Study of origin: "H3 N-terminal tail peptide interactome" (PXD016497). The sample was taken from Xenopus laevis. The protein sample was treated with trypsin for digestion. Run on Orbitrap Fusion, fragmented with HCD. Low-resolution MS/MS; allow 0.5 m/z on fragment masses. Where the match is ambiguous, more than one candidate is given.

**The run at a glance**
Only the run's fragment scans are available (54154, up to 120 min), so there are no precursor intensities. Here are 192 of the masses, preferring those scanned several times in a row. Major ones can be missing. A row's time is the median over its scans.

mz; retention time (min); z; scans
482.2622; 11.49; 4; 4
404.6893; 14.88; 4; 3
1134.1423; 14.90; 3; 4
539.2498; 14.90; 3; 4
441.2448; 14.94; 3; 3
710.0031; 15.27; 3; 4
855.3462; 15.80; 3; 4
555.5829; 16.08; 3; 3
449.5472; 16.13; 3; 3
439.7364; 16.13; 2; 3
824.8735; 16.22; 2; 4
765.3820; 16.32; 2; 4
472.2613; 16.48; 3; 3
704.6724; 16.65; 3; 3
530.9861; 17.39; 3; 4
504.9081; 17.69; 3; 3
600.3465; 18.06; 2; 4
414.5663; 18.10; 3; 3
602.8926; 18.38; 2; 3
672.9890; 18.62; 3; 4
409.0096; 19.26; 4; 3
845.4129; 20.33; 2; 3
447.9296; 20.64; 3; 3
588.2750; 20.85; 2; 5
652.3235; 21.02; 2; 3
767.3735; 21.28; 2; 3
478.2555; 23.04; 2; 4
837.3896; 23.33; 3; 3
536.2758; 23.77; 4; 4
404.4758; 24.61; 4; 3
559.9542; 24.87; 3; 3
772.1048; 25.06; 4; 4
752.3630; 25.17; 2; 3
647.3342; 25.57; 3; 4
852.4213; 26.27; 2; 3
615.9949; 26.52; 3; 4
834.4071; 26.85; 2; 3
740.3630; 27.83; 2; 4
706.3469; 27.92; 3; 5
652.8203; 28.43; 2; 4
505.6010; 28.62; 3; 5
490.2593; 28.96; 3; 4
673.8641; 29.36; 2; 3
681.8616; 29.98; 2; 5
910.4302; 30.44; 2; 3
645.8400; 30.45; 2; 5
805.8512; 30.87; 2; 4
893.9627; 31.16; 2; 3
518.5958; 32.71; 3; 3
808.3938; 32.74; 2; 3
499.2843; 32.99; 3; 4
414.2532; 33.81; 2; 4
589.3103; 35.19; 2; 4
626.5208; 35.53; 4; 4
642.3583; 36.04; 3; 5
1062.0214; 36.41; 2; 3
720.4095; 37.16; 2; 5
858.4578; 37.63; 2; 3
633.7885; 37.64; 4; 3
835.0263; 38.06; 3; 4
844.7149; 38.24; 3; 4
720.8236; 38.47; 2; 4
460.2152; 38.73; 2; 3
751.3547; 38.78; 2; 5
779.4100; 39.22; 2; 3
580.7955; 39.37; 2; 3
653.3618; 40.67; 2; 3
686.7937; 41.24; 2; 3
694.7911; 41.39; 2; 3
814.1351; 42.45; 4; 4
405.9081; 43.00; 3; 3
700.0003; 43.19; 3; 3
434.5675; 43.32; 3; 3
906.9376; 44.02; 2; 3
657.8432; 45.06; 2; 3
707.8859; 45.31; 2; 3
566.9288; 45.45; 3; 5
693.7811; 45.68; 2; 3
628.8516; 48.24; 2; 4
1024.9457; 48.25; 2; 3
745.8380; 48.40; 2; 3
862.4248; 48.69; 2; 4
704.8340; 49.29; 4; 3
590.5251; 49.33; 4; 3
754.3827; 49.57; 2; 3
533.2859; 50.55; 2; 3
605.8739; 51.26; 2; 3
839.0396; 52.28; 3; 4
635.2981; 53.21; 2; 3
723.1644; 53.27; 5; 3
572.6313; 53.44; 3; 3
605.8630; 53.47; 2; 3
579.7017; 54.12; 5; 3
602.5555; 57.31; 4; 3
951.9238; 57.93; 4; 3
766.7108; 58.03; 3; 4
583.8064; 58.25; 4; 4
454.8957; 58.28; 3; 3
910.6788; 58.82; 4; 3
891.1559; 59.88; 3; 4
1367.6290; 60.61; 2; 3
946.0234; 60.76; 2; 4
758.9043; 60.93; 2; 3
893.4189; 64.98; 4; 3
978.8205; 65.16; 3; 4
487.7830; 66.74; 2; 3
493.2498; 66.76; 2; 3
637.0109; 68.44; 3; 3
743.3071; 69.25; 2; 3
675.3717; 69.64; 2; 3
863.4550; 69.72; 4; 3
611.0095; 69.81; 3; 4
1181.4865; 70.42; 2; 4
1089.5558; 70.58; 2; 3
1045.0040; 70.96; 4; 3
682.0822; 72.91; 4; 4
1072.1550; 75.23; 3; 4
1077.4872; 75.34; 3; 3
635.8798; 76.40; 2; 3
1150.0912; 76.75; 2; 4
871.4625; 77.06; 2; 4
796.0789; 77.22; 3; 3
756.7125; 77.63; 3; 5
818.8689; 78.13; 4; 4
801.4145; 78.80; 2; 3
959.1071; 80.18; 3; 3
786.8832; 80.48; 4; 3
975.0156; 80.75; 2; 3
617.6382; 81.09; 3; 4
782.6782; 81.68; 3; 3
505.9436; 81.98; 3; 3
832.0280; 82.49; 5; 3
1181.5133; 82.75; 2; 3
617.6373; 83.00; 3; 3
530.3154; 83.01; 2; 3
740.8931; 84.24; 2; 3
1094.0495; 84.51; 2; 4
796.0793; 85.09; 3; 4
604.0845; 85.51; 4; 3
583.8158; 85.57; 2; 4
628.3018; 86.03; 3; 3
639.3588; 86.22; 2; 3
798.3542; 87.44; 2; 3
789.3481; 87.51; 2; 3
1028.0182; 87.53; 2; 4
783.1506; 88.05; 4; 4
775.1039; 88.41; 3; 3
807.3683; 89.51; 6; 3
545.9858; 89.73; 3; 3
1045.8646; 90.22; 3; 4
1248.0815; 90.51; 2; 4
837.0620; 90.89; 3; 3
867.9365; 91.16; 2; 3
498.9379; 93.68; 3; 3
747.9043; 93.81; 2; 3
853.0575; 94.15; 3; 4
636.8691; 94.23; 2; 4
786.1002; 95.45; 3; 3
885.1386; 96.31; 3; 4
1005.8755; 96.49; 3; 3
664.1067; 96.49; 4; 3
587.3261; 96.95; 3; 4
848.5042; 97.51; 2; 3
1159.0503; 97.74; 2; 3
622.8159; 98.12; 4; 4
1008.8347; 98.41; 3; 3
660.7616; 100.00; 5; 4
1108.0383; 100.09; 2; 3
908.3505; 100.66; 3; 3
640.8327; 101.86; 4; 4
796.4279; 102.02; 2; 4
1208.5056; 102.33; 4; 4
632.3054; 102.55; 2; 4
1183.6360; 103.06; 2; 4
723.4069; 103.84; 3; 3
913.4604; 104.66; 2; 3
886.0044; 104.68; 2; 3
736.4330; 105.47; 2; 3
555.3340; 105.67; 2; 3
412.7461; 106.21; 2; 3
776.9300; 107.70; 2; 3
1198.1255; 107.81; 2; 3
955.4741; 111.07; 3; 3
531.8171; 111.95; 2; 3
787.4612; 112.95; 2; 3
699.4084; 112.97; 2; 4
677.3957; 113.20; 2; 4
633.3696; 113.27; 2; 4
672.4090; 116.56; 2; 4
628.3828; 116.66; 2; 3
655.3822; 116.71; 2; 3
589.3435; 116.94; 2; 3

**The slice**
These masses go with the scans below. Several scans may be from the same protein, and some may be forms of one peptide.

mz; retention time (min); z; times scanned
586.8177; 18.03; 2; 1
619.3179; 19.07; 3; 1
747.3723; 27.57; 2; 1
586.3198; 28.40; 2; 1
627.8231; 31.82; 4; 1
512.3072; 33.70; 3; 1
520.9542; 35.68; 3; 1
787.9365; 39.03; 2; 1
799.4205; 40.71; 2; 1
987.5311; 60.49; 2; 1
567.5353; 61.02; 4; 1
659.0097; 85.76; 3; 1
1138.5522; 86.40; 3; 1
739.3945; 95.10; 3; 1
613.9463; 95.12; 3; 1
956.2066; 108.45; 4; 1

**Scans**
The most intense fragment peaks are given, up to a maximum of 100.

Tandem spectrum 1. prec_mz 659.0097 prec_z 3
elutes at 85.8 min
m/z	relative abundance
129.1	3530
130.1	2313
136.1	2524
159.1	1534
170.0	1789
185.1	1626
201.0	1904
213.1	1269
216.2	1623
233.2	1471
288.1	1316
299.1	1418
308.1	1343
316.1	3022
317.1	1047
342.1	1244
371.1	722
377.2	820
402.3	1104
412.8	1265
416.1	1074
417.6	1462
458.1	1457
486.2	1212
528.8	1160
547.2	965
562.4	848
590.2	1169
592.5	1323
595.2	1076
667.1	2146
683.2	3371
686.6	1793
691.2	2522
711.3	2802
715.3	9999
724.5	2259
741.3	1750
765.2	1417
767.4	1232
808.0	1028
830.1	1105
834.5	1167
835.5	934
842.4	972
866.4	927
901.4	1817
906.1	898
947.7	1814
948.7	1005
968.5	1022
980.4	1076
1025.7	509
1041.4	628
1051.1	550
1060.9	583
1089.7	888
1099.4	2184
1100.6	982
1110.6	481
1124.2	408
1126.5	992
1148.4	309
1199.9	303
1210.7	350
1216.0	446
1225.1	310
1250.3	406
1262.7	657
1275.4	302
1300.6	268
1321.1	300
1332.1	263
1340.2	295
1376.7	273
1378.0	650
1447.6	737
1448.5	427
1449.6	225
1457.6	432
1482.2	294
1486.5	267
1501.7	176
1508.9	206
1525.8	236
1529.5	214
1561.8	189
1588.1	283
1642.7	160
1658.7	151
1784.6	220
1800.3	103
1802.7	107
Best hit: WEVIANYMNLHSISGIK
Chance of being right: 99%
Assignments: y1-H2O = 129.1, immonium Y = 136.1, a2 = 288.1, y3-H2O = 299.1, b2 = 316.1, y7++ = 371.1, b11++ = 686.6, y13-H2O++ = 715.3, y13++ = 724.5, y7 = 741.3, b14++ = 830.1, b16-H2O++ = 906.1, y9 = 968.5, y10 = 1099.4, y11 = 1262.7, y12 = 1376.7, y13 = 1447.6, y13 isotope = 1448.5, b14 = 1658.7

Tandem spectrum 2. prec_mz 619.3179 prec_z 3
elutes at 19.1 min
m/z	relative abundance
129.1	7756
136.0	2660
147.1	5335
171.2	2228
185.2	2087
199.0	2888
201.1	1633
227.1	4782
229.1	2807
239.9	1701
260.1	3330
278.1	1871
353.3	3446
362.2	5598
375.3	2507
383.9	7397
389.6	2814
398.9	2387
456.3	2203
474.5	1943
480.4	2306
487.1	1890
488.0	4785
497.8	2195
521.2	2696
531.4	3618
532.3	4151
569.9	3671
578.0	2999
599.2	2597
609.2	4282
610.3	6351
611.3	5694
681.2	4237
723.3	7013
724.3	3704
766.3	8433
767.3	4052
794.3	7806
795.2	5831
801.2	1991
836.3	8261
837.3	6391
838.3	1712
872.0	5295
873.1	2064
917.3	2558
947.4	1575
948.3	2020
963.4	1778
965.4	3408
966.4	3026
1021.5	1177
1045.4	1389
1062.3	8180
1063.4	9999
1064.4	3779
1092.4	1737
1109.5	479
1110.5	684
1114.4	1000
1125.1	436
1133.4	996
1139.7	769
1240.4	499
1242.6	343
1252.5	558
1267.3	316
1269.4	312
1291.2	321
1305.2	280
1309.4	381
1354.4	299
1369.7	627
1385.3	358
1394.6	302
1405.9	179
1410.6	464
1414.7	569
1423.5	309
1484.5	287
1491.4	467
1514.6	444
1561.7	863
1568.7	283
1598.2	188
Best hit: LGGRPQNAPEGYQNNLK
Chance of being right: 99%
Assignments: y1-H2O = 129.1, immonium Y = 136.0, y1 = 147.1, y2 = 260.1, b7++ = 362.2, y4 = 488.0, y9++ = 532.3, y5-NH3 = 599.2, b6 = 609.2, b7 = 723.3, b7 isotope = 724.3, b8 = 794.3, y7 = 836.3, y16++ = 872.0, y8-NH3 = 948.3, y8 = 965.4, y9 = 1062.3, y10 = 1133.4, b12 = 1240.4, a15 = 1568.7

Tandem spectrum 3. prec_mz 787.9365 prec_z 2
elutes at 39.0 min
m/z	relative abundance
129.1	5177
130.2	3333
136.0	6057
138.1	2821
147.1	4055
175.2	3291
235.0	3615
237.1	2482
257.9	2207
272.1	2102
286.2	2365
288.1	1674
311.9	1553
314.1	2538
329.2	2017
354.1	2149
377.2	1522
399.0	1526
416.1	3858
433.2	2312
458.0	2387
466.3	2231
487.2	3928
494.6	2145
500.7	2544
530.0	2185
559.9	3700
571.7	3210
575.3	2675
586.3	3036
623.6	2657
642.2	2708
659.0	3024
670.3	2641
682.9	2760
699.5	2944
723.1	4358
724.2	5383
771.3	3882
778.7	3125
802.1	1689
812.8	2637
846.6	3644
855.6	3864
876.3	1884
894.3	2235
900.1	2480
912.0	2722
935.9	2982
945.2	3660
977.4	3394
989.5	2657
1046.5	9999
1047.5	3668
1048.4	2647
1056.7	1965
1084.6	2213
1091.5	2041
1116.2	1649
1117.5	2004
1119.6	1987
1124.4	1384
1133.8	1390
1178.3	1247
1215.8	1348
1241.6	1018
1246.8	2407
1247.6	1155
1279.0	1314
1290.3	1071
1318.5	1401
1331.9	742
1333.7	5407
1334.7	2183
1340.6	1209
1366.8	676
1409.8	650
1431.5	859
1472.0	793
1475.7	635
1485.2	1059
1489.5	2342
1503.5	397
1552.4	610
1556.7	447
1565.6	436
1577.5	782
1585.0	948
Best hit: LQSEAPHIIVGTPGR
Chance of being right: 99%
Assignments: y1 = 175.2, y3 or b3 = 329.2, y5 = 487.2, y6 = 586.3, y7 = 699.5, precursor-H2O++ = 778.7, b8 = 876.3, b9 = 989.5, y10 = 1046.5, y10 isotope = 1047.5, y11 = 1117.5, y13 = 1333.7, y13 isotope = 1334.7

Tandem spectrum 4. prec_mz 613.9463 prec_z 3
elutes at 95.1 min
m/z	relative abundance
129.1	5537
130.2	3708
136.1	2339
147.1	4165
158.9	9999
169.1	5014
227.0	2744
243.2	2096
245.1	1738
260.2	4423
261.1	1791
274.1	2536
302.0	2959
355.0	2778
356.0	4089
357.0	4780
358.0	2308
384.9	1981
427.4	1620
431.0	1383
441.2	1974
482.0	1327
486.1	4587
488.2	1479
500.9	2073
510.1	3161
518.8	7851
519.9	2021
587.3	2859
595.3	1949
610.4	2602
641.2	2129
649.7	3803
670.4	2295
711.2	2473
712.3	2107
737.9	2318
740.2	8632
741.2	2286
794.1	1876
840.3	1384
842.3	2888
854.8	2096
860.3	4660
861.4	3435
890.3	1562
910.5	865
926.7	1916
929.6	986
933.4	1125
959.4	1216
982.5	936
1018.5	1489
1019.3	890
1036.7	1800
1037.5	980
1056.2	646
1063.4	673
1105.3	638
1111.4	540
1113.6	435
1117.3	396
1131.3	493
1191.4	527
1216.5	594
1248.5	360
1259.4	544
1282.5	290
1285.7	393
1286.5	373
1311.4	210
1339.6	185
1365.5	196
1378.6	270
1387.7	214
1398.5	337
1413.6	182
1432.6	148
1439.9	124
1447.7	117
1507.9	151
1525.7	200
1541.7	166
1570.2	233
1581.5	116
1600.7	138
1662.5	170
Best hit: unassigned

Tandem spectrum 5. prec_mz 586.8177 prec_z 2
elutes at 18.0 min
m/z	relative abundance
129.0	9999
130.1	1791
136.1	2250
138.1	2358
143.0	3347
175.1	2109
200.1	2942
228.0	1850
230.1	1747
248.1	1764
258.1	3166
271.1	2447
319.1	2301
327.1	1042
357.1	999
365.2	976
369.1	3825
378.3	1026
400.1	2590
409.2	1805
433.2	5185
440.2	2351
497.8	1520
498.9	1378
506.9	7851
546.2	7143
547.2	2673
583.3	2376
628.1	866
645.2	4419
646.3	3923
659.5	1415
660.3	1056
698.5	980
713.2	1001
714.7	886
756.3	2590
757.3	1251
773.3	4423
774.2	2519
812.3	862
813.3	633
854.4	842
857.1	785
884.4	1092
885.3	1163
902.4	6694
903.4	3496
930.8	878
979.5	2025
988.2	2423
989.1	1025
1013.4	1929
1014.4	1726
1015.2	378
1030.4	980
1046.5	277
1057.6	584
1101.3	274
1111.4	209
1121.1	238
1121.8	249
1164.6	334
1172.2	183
Best hit: AAQEQVLNATK
Chance of being right: 99%
Assignments: y1-H2O = 129.0, b2 = 143.0, y2-H2O = 230.1, y2 = 248.1, b3 = 271.1, y3 = 319.1, b4 = 400.1, y4 = 433.2, y9-H2O++ = 506.9, y5 = 546.2, y5 isotope = 547.2, y6 = 645.2, y7-NH3 = 756.3, y7-NH3 isotope = 757.3, y7 = 773.3, y7 isotope = 774.2, b8 = 854.4, y8-H2O = 884.4, y8 = 902.4, y8 isotope = 903.4, y9 = 1030.4

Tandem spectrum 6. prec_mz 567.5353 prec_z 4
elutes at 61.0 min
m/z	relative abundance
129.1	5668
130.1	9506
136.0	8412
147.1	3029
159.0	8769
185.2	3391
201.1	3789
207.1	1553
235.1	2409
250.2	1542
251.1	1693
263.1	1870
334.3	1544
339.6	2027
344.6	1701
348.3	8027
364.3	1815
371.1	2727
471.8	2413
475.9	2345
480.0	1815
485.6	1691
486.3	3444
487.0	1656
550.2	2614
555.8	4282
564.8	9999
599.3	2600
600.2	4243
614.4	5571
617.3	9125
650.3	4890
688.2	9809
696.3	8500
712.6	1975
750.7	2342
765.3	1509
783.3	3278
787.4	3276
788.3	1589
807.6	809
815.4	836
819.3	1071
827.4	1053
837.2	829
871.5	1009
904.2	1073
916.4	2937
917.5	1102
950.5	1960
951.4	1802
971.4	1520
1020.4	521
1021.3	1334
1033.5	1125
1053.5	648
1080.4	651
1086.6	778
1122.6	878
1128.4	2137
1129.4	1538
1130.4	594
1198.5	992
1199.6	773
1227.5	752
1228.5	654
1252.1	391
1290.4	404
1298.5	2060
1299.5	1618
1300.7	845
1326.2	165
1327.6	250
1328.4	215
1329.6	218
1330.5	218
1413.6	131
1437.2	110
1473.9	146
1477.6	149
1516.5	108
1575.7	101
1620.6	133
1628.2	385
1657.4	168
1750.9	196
Best hit: DLSHRDFVTGVAWSPLDHSK
Chance of being right: 99%
Assignments: y1-H2O = 129.1, y1-NH3 = 130.1, y1 = 147.1, immonium W = 159.0, a2 = 201.1, y3 = 371.1, y8++ or b8++ = 485.6, y4 = 486.3, b10-H2O++ = 555.8, b10++ = 564.8, y5 = 599.3, b11++ = 614.4, b12++ = 650.3, y6 = 696.3, y7-H2O = 765.3, y7 = 783.3, b7 = 871.5, y18++ = 1020.4, b9-H2O = 1053.5, b10 = 1128.4, b10 isotope = 1129.4, b11 = 1227.5, b11 isotope = 1228.5, b12 = 1298.5, b12 isotope = 1299.5

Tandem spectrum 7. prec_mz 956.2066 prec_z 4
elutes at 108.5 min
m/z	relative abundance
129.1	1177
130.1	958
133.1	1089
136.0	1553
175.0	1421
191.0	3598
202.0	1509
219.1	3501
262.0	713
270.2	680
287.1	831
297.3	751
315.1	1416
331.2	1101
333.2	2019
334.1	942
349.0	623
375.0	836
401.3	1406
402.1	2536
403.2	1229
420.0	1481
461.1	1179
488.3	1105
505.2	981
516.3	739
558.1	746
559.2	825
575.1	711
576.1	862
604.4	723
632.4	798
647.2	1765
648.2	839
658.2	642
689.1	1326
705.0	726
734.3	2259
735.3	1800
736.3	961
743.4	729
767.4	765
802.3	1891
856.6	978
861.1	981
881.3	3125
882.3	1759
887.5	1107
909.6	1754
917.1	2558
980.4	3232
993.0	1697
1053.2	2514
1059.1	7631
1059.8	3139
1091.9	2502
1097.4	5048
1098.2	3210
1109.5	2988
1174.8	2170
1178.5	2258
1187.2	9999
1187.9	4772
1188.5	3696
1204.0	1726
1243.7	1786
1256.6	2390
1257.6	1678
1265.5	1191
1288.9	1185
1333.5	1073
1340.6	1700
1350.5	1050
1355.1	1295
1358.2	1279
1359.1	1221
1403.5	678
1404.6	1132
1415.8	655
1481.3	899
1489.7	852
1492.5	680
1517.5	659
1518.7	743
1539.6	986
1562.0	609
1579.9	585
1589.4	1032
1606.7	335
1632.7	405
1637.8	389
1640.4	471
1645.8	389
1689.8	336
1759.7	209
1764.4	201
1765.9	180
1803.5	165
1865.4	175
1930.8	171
Best hit: AFNSIDPTFDNNIPSKNEGKDNFFEVFSPVFER
Chance of being right: 99%
Assignments: y1 = 175.0, a2 = 191.0, b2 = 219.1, y2-NH3 = 287.1, b3 = 333.2, b4-H2O = 402.1, b4 = 420.0, a5 = 505.2, b5-NH3 = 516.3, y5 = 647.2, y6 = 734.3, y7 = 881.3, y7 isotope = 882.3, y15++ = 909.6, y8 = 980.4, y25+++ = 993.0, y27+++ or b28+++ = 1059.1, y28+++ = 1097.4, y9 = 1109.5, y20-NH3++ or y20-H2O++ = 1178.5, y20++ = 1187.2, y21++ = 1243.7, y10 = 1256.6, y10 isotope = 1257.6, y11 = 1403.5, y12 = 1517.5, a14 = 1518.7, y26++ = 1539.6, y13 = 1632.7, b31++ = 1759.7

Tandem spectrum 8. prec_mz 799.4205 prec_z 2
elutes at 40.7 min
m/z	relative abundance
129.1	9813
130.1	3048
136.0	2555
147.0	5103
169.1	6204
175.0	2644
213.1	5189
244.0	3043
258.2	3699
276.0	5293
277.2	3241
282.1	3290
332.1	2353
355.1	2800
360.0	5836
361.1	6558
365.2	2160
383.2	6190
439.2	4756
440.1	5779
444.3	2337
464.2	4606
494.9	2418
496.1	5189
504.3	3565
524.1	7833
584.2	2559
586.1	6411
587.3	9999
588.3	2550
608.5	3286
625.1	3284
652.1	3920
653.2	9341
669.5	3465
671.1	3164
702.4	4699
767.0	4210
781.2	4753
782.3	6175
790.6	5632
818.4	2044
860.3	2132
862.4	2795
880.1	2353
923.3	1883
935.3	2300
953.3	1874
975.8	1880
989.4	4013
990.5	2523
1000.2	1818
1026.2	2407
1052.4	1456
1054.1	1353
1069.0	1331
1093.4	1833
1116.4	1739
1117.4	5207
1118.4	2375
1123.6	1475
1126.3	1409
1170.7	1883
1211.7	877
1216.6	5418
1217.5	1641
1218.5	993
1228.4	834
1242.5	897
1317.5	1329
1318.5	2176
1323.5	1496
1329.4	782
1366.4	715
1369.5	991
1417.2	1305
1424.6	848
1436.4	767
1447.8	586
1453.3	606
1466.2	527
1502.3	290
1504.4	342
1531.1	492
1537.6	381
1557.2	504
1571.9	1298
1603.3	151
Best hit: unidentified

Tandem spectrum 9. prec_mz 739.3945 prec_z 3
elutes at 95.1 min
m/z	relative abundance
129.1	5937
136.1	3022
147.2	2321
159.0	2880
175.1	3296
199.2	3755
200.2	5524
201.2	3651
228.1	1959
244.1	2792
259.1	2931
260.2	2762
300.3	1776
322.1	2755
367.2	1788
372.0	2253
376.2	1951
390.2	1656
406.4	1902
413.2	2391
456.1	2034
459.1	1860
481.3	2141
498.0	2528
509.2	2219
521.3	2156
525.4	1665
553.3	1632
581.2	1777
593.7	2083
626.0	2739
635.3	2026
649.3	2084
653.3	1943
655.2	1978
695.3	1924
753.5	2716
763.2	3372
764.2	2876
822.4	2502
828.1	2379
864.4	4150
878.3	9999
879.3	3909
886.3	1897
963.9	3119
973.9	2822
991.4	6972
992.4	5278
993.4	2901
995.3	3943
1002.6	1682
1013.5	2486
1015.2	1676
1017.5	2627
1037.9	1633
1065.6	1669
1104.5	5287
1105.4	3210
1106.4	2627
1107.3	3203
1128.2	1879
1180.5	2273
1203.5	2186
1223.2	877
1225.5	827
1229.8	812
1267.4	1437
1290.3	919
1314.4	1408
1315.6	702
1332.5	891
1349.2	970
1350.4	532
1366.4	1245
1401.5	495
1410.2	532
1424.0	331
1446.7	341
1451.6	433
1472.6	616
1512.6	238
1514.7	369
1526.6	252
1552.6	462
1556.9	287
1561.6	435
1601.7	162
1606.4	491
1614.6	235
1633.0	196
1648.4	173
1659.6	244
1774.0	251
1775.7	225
Best hit: QVSVLAATNEVLLDQNAQFR
Chance of being right: 99%
Assignments: y1 = 175.1, a2 = 200.2, b2 = 228.1, y2 = 322.1, b5-H2O = 509.2, y4 = 521.3, b6-NH3 = 581.2, y5 = 635.3, y6 = 763.2, y7 = 878.3, y7 isotope = 879.3, y8 = 991.4, y8 isotope = 992.4, y18++ = 995.3, b10 = 1013.5, y9 = 1104.5, y9 isotope = 1105.4, y10 = 1203.5, b12 = 1225.5, y12 = 1446.7, y14-NH3 = 1601.7

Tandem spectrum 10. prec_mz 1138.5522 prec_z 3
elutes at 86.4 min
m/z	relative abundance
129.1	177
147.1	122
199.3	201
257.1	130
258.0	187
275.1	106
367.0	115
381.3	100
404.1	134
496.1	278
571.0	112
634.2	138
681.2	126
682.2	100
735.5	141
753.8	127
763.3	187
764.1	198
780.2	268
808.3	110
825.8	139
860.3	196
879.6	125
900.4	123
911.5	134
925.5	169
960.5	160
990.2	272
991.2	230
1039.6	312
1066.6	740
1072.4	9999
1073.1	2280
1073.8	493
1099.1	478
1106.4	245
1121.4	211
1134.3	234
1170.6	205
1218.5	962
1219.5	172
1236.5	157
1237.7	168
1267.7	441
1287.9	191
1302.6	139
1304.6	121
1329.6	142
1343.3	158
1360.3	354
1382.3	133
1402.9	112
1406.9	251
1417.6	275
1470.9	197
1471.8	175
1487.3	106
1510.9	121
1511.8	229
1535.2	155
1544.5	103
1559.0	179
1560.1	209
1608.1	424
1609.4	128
Best hit: VVPPSVDNAVPSERFEGPAVEMSPWTTEEQK isolated at M+1
Chance of being right: 90%
Assignments: b2 = 199.3, y29+++ = 1072.4, y10-H2O or y21++ = 1218.5, y22++ = 1267.7, y24++ = 1360.3, y25++ = 1417.6, y29++ = 1608.1

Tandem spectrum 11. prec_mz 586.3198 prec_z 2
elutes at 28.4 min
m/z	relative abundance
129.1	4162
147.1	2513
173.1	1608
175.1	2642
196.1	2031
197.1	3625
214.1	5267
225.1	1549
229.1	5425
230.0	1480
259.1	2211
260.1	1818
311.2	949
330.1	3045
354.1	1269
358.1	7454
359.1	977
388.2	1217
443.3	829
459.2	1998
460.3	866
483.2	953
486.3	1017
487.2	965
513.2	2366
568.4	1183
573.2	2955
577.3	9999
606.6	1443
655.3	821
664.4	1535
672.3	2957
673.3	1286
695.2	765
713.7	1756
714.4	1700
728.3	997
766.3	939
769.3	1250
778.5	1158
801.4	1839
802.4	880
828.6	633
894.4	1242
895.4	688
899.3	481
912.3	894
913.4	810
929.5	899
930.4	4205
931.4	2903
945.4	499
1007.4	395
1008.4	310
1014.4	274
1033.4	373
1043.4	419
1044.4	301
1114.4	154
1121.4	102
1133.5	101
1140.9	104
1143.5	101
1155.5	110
Best hit: QIEEVNAQLK
Chance of being right: 99%
Assignments: y1-H2O = 129.1, y1 = 147.1, a2 = 214.1, b2-NH3 = 225.1, y2 = 260.1, b3-NH3 = 354.1, y3 = 388.2, y4 = 459.2, b4-NH3 = 483.2, y5 = 573.2, precursor-H2O++ = 577.3, y6-NH3 = 655.3, y6 = 672.3, y6 isotope = 673.3, b6-H2O = 695.2, b7-H2O = 766.3, y7 = 801.4, y7 isotope = 802.4, b8-H2O = 894.4, b8 = 912.3, y8 = 930.4, y8 isotope = 931.4, b9-H2O = 1007.4, y9 = 1043.4, y9 isotope = 1044.4

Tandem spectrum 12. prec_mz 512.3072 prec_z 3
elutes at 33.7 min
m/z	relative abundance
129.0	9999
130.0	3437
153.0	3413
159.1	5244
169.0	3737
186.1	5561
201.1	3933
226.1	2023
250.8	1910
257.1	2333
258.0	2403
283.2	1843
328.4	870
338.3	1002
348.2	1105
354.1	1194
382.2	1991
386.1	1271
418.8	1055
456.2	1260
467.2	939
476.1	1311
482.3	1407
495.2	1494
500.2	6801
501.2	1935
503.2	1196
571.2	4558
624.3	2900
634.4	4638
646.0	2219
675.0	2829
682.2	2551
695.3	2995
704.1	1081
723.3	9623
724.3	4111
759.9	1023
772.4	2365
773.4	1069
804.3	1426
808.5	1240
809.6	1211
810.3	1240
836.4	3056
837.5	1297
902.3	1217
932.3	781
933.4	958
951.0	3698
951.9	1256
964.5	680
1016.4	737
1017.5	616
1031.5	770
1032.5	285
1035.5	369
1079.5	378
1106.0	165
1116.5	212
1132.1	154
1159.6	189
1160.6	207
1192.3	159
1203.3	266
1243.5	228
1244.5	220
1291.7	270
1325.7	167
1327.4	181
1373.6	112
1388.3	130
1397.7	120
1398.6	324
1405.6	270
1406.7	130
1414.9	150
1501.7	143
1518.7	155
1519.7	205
Best hit: SVLRPAVLQAPQQK
Chance of being right: 99%
Assignments: y1-H2O = 129.0, a2 = 159.1, b2-H2O = 169.0, y4++ = 250.8, y2-H2O = 257.1, y2-NH3 = 258.0, y3-NH3 = 386.1, b8++ = 418.8, b4 or y8++ = 456.2, y4 = 500.2, y4 isotope = 501.2, y5 = 571.2, b6 = 624.3, y12++ = 675.0, y6-NH3 = 682.2, b13++ or a7 = 695.3, b7 = 723.3, b8 = 836.4, b8 isotope = 837.5, b9 = 964.5, b10 = 1035.5, y10 = 1079.5

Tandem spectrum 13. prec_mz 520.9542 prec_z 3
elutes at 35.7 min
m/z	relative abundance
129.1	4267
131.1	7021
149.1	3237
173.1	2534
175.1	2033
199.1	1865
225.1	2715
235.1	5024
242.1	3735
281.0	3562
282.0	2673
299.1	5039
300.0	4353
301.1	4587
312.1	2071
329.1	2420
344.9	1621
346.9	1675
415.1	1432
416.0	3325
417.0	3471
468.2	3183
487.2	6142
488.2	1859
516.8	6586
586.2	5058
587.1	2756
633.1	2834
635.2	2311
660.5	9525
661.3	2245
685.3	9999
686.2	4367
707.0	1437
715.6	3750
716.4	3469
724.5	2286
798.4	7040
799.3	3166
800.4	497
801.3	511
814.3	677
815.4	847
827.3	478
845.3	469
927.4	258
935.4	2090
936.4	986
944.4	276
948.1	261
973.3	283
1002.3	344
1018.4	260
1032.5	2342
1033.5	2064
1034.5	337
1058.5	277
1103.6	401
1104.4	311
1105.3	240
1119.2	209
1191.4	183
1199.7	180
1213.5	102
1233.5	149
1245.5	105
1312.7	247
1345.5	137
Best hit: LQSEAPHIVVGTPGR
Chance of being right: 99%
Assignments: y1 = 175.1, b2-NH3 = 225.1, b2 = 242.1, a3 = 301.1, b3-NH3 or y3-NH3 = 312.1, y3 or b3 = 329.1, y10+++ = 344.9, y9++ = 468.2, y5 = 487.2, y10++ = 516.8, y6 = 586.2, y13++ = 660.5, y7 = 685.3, y7 isotope = 686.2, y14++ = 724.5, y8 = 798.4, y8 isotope = 799.3, y9 = 935.4, y9 isotope = 936.4, y10 = 1032.5, y11 = 1103.6, y11 isotope = 1104.4, b13-NH3 = 1312.7

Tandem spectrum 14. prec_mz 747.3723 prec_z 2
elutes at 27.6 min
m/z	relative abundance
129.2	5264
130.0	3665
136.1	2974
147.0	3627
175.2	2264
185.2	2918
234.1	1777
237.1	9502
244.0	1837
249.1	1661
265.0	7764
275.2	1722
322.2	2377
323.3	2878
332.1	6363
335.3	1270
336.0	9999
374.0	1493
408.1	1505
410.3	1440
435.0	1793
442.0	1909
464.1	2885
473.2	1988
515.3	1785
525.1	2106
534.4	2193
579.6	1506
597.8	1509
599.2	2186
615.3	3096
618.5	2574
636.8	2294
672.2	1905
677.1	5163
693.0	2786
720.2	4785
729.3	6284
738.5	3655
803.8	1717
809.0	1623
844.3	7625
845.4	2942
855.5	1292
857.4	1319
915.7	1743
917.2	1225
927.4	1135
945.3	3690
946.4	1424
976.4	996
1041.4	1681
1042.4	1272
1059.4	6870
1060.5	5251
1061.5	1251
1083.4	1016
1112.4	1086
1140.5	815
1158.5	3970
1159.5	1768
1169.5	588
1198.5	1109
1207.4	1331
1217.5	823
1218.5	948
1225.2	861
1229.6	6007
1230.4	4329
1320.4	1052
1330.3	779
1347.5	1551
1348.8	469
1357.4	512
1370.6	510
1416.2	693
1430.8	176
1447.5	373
Best hit: TYAVNTPERWEK
Chance of being right: 99%
Assignments: immonium Y = 136.1, y1 = 147.0, a2 = 237.1, b2 = 265.0, b3 = 336.0, b4 = 435.0, y7++ = 473.2, y10++ = 615.3, b7-H2O or y5-H2O = 729.3, precursor-H2O++ = 738.5, y6 = 844.3, y6 isotope = 845.4, y7-H2O = 927.4, y7 = 945.3, y7 isotope = 946.4, y8-H2O = 1041.4, y8 = 1059.4, y8 isotope = 1060.5, y9-H2O = 1140.5, y9 = 1158.5, y9 isotope = 1159.5, b10 = 1218.5, y10 = 1229.6, y10 isotope = 1230.4, b11 = 1347.5

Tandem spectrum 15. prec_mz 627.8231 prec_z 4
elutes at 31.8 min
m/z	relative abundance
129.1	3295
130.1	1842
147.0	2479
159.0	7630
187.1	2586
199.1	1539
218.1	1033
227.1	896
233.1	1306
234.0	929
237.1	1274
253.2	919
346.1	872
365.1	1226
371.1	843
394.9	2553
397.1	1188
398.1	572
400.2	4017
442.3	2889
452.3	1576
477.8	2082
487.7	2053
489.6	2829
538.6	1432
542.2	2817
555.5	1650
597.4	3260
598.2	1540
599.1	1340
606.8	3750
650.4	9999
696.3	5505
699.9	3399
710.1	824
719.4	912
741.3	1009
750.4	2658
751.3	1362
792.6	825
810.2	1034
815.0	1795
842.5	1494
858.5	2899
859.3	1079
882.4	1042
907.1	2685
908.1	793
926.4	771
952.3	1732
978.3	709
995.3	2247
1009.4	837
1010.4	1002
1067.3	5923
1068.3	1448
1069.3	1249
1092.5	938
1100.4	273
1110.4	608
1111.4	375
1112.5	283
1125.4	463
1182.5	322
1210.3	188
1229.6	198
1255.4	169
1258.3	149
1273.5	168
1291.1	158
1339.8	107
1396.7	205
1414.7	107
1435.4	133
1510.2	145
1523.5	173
Best hit: IRPETVPSETVSEEAPAAESPRR
Chance of being right: 99%
Assignments: b2-NH3 = 253.2, b7++ = 397.1, y8++ = 442.3, y9++ = 477.8, y10++ = 542.2, b5 = 597.4, b5 isotope = 598.2, y11++ = 606.8, y12++ = 650.4, b6 = 696.3, y13++ = 699.9, y14++ = 750.4, y15++ = 815.0, y16++ = 858.5, y17++ = 907.1, b9 = 1009.4, b10-H2O = 1092.5, b10 = 1110.4, b10 isotope = 1111.4

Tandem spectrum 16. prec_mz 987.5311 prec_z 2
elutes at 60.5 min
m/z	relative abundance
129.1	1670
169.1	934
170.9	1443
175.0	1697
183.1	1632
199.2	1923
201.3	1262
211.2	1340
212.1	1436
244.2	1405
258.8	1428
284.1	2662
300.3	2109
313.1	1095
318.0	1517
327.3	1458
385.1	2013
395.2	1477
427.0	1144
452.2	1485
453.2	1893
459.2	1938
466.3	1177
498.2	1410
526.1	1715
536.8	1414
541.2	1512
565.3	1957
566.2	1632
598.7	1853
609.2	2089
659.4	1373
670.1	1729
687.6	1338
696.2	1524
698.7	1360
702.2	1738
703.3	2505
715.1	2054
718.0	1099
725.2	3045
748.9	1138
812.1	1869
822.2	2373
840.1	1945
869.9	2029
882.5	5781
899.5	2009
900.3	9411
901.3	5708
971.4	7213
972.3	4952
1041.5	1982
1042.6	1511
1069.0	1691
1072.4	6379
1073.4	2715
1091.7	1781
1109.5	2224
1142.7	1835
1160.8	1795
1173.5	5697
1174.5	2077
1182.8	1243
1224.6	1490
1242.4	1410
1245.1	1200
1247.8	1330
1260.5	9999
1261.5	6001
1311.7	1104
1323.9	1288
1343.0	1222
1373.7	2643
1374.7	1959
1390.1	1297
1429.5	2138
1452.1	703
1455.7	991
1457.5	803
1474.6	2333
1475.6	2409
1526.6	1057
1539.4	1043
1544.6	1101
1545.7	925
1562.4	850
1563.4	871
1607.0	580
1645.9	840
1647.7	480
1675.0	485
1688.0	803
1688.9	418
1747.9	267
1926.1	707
Best hit: VVTLSTLSTTAPTNEQGVR
Chance of being right: 99%
Assignments: a2 = 170.9, y1 = 175.0, b2 = 199.2, b3 = 300.3, y3-H2O = 313.1, a4 = 385.1, b4-H2O = 395.2, y4 = 459.2, y10++ = 536.8, y13++ = 687.6, b7-H2O = 696.2, y6 = 702.2, y8 = 900.3, y8 isotope = 901.3, y9 = 971.4, y9 isotope = 972.3, y10 = 1072.4, y10 isotope = 1073.4, y11 = 1173.5, y11 isotope = 1174.5, y12 = 1260.5, y12 isotope = 1261.5, y13 = 1373.7, y13 isotope = 1374.7, y14 = 1474.6, y14 isotope = 1475.6, y15-NH3 = 1544.6, y15-NH3 isotope = 1545.7, y16 = 1675.0

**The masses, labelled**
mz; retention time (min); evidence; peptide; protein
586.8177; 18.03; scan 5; AAQEQVLNATK; dnajc2.S
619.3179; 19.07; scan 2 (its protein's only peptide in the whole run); LGGRPQNAPEGYQNNLK; cdc20.L (rests on one peptide)
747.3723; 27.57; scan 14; TYAVNTPERWEK; dnajc2.S
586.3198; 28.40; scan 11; QIEEVNAQLK; dnajc2.S
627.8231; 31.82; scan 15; IRPETVPSETVSEEAPAAESPRR; incenp-a
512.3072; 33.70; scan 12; SVLRPAVLQAPQQK; ranbp3.S
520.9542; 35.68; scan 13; LQSEAPHIVVGTPGR; eif4a1.L
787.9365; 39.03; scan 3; LQSEAPHIIVGTPGR; a variant or close relative of eif4a1.L
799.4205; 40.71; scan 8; unassigned; -
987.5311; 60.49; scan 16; VVTLSTLSTTAPTNEQGVR; zc3h10.L
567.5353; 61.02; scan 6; DLSHRDFVTGVAWSPLDHSK; wdr77
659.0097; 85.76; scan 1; WEVIANYMNLHSISGIK; dnajc2.S
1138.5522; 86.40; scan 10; VVPPSVDNAVPSERFEGPAVEMSPWTTEEQK isolated at M+1; dnajc2.S
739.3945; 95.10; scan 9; QVSVLAATNEVLLDQNAQFR; zc3h10.L
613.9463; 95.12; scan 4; unassigned; -
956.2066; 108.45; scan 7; AFNSIDPTFDNNIPSKNEGKDNFFEVFSPVFER; dnajc2.S

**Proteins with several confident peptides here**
- Scans 1, 5, 7, 10, 11 and 14: 6 peptides of DnaJ homolog subfamily C member 2 (dnajc2.S, A0A974HRH8). These scans cover residues 154-186, 412-421, 475-491, 529-559, 567-578 and 607-617 of its 620 residues.
- Scans 3 and 13: 2 peptides of RNA helicase (eif4a1.L, Q6NU02) or of its close relatives.
- Scans 9 and 16: 2 peptides of Zinc finger CCCH domain-containing protein 10 (zc3h10.L, A0JPH5). These scans cover residues 248-267 and 272-290 of its 412 residues.